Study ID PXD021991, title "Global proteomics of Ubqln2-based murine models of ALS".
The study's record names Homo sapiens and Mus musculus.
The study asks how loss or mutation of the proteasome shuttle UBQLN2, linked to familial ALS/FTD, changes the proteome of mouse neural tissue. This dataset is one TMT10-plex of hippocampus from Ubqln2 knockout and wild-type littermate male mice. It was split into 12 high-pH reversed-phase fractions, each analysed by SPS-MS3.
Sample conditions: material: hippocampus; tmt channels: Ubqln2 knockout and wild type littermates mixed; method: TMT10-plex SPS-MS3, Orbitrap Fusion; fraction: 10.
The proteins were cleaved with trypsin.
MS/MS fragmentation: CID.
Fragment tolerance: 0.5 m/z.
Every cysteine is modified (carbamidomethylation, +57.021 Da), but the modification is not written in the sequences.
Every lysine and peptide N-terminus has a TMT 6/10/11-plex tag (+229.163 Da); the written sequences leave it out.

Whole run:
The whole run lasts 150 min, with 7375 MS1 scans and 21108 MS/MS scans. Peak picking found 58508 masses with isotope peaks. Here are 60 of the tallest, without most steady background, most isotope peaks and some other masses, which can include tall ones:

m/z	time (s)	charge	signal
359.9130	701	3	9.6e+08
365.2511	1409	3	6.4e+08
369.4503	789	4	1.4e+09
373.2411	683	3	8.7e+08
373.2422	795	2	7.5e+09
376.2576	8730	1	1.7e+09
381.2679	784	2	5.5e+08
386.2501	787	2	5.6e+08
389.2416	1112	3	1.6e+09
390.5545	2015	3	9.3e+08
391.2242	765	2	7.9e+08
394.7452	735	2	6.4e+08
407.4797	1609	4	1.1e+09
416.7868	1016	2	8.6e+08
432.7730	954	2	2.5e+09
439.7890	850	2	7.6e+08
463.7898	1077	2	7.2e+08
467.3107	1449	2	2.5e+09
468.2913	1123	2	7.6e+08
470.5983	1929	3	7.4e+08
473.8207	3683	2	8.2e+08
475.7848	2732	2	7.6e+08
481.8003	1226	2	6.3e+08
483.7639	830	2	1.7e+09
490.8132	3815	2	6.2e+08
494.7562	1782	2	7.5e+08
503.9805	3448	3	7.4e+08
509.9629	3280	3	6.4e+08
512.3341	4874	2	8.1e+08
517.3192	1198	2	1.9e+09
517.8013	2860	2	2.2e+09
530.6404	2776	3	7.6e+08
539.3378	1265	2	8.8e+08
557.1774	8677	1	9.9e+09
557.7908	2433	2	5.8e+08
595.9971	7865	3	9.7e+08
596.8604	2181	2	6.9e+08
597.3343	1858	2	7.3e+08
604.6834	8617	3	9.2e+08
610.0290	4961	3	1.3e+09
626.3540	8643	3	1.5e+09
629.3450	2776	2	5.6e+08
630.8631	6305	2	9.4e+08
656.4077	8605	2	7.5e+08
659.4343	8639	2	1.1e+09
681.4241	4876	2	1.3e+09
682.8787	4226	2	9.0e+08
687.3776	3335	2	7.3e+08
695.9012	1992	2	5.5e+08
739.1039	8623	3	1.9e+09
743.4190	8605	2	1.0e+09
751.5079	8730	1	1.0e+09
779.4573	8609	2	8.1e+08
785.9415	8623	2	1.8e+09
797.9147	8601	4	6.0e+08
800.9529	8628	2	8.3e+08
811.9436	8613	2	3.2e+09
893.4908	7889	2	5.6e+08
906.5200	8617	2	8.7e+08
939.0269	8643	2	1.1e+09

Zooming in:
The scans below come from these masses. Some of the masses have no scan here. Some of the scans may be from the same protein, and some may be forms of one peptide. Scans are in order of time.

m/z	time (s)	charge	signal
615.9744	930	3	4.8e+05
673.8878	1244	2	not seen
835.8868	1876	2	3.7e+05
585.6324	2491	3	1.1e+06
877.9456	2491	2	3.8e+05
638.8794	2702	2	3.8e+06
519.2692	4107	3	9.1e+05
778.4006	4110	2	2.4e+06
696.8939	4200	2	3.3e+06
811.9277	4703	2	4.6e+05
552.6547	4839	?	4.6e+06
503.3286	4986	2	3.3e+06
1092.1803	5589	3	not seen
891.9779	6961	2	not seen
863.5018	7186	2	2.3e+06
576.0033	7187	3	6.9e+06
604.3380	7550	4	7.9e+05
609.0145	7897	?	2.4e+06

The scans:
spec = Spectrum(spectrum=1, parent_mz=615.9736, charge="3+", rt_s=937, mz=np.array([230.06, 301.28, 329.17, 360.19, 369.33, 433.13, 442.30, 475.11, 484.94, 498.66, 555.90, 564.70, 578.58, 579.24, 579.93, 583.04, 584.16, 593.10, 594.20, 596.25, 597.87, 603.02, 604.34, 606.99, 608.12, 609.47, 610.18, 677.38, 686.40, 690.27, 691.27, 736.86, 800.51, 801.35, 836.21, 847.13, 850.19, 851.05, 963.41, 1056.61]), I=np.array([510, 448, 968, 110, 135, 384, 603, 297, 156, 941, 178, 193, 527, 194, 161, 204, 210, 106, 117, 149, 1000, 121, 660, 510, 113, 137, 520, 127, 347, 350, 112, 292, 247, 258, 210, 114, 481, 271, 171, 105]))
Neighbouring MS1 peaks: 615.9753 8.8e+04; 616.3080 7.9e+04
Proposed sequence: HEATSQLCSQTQAR 0.99
Assigned peaks: 475.11 = y4, 603.02 = y5, 690.27 = y6, 850.19 = y7, 963.41 = y8, 442.30 = b6^2, 498.66 = b7^2, 578.58 = b8^2, 686.40 = b10^2, 736.86 = b11^2, 801.35 = b12^2, 836.21 = b13^2, 677.38 = b10-18^2, 610.18 = prec-18^3, 691.27 = y6 iso1, 851.05 = y7 iso1

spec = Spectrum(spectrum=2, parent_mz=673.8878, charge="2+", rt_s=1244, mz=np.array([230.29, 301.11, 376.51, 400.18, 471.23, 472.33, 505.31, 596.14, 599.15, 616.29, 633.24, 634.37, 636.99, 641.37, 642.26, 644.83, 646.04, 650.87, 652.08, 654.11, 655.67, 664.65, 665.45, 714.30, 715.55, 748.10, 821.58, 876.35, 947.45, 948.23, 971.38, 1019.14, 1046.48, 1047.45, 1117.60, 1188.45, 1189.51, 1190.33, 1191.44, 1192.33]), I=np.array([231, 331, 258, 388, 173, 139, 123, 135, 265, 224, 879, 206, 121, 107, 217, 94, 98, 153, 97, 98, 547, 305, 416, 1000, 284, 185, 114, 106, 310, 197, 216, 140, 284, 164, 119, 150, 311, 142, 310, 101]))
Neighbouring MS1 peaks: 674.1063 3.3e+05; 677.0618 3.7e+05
Proposed sequence: AVAQDQEK 0.99
Assigned peaks: 505.31 = y2, 633.24 = y3, 876.35 = y5, 947.45 = y6, 1046.48 = y7, 301.11 = b1, 400.18 = b2, 471.23 = b3, 599.15 = b4, 714.30 = b5, 971.38 = b7, 616.29 = y3-17, 664.65 = prec-18^2, 634.37 = y3 iso1, 1047.45 = y7 iso1

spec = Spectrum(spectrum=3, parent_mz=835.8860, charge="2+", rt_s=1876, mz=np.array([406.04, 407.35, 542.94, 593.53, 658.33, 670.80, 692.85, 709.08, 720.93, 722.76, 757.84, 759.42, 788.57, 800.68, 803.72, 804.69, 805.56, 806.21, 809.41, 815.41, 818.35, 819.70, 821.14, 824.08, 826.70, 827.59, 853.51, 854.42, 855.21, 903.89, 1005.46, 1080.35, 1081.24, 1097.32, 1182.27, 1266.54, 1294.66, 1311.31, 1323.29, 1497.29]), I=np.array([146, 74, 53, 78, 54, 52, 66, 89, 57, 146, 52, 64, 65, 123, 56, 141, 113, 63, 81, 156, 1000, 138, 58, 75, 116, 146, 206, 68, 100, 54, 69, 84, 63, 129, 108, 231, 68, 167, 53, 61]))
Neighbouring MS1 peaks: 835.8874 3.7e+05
Proposed sequence: MQSYNPEGESSGR 0.90
Assigned peaks: 406.04 = y4, 818.35 = y8, 1182.27 = y11, 853.51 = b5, 826.70 = prec-18^2, 854.42 = b5 iso1

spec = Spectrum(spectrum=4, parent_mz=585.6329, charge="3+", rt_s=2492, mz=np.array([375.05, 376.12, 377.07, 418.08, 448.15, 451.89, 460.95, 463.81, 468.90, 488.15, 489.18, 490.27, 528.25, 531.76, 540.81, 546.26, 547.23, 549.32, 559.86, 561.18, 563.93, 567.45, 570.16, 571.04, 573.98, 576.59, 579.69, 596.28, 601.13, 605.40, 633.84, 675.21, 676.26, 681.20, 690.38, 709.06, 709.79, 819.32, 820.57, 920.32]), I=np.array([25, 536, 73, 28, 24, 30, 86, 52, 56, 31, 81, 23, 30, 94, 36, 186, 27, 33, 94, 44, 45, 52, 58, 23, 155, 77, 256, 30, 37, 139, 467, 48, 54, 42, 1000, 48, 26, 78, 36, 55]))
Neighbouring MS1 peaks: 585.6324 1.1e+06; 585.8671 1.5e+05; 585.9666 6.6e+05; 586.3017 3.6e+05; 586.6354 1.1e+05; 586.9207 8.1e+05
Proposed sequence: CAQTETCEGLK 0.99
Assigned peaks: 376.12 = y1, 489.18 = y2, 546.26 = y3, 675.21 = y4, 418.08 = y5^2, 819.32 = b5, 920.32 = b6, 540.81 = b7^2, 605.40 = b8^2, 633.84 = b9^2, 528.25 = y3-18, 531.76 = b7-18^2, 561.18 = a3, 460.95 = b2 or b6^2, 690.38 = b10^2 or b4, 579.69 = prec-18^3, 377.07 = y1 iso1, 490.27 = y2 iso1, 547.23 = y3 iso1

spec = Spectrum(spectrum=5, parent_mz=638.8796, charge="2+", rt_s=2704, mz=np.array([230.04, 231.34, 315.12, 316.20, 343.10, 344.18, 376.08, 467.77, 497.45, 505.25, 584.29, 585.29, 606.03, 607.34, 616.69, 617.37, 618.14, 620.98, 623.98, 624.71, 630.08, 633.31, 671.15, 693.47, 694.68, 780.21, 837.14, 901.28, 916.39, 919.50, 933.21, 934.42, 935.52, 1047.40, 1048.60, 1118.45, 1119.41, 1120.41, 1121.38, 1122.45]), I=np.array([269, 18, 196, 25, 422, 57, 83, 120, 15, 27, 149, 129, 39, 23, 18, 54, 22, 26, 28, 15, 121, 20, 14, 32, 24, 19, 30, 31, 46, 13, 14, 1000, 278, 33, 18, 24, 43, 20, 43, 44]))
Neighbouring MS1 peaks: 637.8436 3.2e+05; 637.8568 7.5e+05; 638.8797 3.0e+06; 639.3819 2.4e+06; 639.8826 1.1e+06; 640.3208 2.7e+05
Proposed sequence: LPGSSTEK 0.99
Assigned peaks: 376.08 = y1, 505.25 = y2, 606.03 = y3, 837.14 = y6, 934.42 = y7, 467.77 = y7^2, 343.10 = b1, 584.29 = b4, 901.28 = b7, 916.39 = y7-18, 315.12 = a1, 630.08 = prec-18^2, 935.52 = y7 iso1

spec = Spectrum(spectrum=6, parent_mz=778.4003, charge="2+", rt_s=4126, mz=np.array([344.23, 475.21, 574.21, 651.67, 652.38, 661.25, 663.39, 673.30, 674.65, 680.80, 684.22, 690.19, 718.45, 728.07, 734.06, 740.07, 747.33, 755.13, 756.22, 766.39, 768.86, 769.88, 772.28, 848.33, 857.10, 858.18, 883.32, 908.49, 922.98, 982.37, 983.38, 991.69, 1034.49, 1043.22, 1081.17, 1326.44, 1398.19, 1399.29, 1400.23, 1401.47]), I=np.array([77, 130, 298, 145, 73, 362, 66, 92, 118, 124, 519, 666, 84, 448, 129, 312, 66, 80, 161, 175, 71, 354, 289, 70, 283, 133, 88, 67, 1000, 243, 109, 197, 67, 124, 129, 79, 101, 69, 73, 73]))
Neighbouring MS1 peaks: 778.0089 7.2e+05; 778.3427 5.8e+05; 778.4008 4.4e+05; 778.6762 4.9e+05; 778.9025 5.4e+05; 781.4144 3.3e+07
Proposed sequence: NMVVQTNMYAR 0.90
Assigned peaks: 755.13 = y6, 883.32 = y7, 982.37 = y8, 344.23 = b1, 475.21 = b2, 574.21 = b3, 673.30 = b4, 983.38 = y8 iso1

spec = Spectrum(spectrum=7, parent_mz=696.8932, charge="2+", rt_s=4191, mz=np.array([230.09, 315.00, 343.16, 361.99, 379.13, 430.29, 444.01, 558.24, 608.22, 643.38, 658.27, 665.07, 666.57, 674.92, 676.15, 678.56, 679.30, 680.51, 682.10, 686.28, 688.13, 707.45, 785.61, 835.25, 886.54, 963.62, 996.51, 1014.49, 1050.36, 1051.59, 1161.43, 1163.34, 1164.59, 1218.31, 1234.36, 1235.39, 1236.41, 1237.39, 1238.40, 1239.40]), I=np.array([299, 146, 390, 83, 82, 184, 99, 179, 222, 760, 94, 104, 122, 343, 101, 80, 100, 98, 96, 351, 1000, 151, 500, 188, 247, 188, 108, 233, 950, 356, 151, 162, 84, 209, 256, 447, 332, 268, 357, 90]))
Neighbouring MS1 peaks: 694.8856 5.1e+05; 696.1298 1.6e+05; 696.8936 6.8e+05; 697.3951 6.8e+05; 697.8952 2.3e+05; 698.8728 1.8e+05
Proposed sequence: LSQQVTQFGR 0.99
Assigned peaks: 379.13 = y3, 608.22 = y5, 707.45 = y6, 835.25 = y7, 963.62 = y8, 1050.36 = y9, 343.16 = b1, 430.29 = b2, 558.24 = b3, 686.28 = b4, 785.61 = b5, 886.54 = b6, 1014.49 = b7, 1161.43 = b8, 361.99 = y3-17, 996.51 = b7-18, 315.00 = a1, 658.27 = a4, 688.13 = prec-18^2

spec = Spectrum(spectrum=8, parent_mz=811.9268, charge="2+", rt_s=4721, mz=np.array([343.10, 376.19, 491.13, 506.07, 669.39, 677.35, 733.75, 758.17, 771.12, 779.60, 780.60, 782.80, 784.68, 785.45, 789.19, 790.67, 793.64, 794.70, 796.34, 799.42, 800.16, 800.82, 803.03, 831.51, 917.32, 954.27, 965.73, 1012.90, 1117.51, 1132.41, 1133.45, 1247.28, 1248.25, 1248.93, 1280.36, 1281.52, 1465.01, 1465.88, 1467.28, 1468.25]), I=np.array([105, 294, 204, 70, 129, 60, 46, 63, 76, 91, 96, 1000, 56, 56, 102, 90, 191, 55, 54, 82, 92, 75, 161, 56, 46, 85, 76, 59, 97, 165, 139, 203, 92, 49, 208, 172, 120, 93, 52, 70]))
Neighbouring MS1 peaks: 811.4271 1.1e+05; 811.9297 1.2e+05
Proposed sequence: IYYYNADDK 0.99
Assigned peaks: 376.19 = y1, 491.13 = y2, 677.35 = y4, 954.27 = y6, 1117.51 = y7, 1280.36 = y8, 343.10 = b1, 506.07 = b2, 669.39 = b3, 1132.41 = b7, 1247.28 = b8, 803.03 = prec-18^2, 1133.45 = b7 iso1, 1248.25 = b8 iso1, 1281.52 = y8 iso1

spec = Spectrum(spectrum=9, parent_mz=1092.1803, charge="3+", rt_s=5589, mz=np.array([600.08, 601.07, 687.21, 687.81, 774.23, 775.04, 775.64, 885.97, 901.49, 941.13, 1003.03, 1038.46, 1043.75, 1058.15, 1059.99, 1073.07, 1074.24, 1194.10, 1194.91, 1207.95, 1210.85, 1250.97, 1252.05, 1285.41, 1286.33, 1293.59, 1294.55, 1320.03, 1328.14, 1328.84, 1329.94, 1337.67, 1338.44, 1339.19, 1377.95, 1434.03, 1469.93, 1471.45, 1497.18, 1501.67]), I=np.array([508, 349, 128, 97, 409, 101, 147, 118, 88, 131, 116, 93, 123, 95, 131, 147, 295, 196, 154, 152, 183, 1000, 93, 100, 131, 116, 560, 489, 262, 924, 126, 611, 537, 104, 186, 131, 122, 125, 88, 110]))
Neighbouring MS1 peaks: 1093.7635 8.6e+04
Proposed sequence: CHTLLSPVTEESGEEGTNSEISSPPACR with an M+1 precursor 0.90
Assigned peaks: 600.08 = y5, 687.21 = y6, 774.23 = y7, 1210.85 = y23^2, 1038.46 = b7, 1194.10 = b20^2, 1250.97 = b21^2, 1294.55 = b22^2, 1337.67 = b23^2, 1469.93 = b26^2, 1059.99 = y20-18^2, 941.13 = b15-18^2 or b6, 775.04 = y7 iso1

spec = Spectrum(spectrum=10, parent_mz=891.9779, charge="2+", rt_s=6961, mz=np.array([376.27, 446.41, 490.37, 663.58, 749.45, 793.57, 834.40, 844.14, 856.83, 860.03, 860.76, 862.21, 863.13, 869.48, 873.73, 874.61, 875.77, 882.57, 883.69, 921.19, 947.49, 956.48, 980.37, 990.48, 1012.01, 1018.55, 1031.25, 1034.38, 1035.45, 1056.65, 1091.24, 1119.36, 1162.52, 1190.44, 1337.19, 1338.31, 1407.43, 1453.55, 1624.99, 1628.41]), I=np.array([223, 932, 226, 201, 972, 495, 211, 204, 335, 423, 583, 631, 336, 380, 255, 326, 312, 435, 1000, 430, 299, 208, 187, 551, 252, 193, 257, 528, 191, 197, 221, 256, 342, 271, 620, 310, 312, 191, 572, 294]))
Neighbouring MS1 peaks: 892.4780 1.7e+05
Proposed sequence: TDFAEQLGAMNK 0.99
Assigned peaks: 376.27 = y1, 490.37 = y2, 749.45 = y5, 862.21 = y6, 990.48 = y7, 1119.36 = y8, 1190.44 = y9, 446.41 = b2, 793.57 = b5, 921.19 = b6, 1034.38 = b7, 1091.24 = b8, 1162.52 = b9, 1407.43 = b11, 882.57 = prec-18^2, 883.69 = prec-17^2, 863.13 = y6 iso1, 1035.45 = b7 iso1

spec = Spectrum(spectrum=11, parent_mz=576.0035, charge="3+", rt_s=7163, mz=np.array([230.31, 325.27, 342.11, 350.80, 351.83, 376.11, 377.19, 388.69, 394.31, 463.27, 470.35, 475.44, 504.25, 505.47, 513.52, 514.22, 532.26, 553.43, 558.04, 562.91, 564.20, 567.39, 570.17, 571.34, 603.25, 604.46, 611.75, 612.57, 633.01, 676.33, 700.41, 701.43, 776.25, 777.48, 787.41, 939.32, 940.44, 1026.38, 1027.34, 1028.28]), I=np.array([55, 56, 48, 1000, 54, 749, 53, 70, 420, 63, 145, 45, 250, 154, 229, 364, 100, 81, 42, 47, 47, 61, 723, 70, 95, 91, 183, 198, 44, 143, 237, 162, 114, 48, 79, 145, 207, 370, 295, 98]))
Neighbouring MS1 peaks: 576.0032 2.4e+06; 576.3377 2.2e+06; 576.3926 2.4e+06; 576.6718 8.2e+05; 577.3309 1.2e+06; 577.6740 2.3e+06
Proposed sequence: FLTNAYSPVQK 0.99
Assigned peaks: 376.11 = y1, 504.25 = y2, 603.25 = y3, 700.41 = y4, 350.80 = y4^2, 787.41 = y5, 394.31 = y5^2, 776.25 = b5, 388.69 = b5^2, 939.32 = b6, 470.35 = b6^2, 1026.38 = b7, 514.22 = b7^2, 611.75 = b9^2, 676.33 = b10^2, 553.43 = b8-18^2, 570.17 = prec-18^3, 1027.34 = b7 iso1

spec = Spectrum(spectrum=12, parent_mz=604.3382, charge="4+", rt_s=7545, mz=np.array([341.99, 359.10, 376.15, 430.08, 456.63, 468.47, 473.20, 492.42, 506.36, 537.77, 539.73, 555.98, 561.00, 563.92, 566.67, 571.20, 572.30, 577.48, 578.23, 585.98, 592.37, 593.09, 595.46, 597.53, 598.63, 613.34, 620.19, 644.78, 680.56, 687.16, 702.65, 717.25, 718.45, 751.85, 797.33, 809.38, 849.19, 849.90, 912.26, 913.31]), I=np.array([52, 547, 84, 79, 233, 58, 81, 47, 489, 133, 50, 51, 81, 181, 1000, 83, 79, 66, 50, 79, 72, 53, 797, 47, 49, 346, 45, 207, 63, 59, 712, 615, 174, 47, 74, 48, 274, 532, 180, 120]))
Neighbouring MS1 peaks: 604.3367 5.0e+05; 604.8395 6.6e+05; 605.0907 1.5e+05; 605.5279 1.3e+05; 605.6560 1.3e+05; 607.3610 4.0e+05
Proposed sequence: LLDPEDVDVDKPDEK 0.99
Assigned peaks: 376.15 = y1, 620.19 = y3, 717.25 = y4, 537.77 = y5^2, 595.46 = y6^2, 644.78 = y7^2, 702.65 = y8^2, 751.85 = y9^2, 809.38 = y10^2, 571.20 = b3, 797.33 = b5, 912.26 = b6, 456.63 = b6^2, 506.36 = b7^2, 563.92 = b8^2, 613.34 = b9^2, 849.90 = b11^2, 359.10 = y4^2 or y1-17, 718.45 = y4 iso1, 913.31 = b6 iso1

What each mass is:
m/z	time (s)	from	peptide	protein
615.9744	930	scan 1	HEATSQLCSQTQAR	Syne1
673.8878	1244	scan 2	AVAQDQEK	Syne1
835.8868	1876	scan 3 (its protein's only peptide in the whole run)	MQSYNPEGESSGR	Polr2m (rests on one peptide)
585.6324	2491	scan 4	CAQTETCEGLK	Syne1
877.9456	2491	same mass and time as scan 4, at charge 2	CAQTETCEGLK	Syne1
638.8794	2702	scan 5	LPGSSTEK	Syne1
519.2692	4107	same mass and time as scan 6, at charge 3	NMVVQTNMYAR	Pgbd5
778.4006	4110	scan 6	NMVVQTNMYAR	Pgbd5
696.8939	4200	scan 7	LSQQVTQFGR	Syne1
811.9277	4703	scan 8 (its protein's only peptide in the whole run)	IYYYNADDK	Prpf40b (rests on one peptide)
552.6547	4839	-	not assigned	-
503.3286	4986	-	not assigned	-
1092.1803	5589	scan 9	CHTLLSPVTEESGEEGTNSEISSPPACR with an M+1 precursor	Syne1
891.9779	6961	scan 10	TDFAEQLGAMNK	Syne1
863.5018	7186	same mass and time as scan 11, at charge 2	FLTNAYSPVQK	Pgbd5
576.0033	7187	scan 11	FLTNAYSPVQK	Pgbd5
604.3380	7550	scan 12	LLDPEDVDVDKPDEK	Syne1
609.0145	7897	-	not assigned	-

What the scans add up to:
- Scans 1, 2, 4, 5, 7, 9, 10 and 12: 8 peptides of Nesprin-1 (Syne1, Q6ZWR6). These scans cover residues 255-269, 2328-2338, 2387-2400, 5195-5202, 5232-5239, 5600-5609, 5862-5889 and 6993-7004 of its 8799 residues.
- Scans 6 and 11: 2 peptides of PiggyBac transposable element-derived protein 5 (Pgbd5, D3YZI9). These scans cover residues 136-146 and 413-423 of its 523 residues.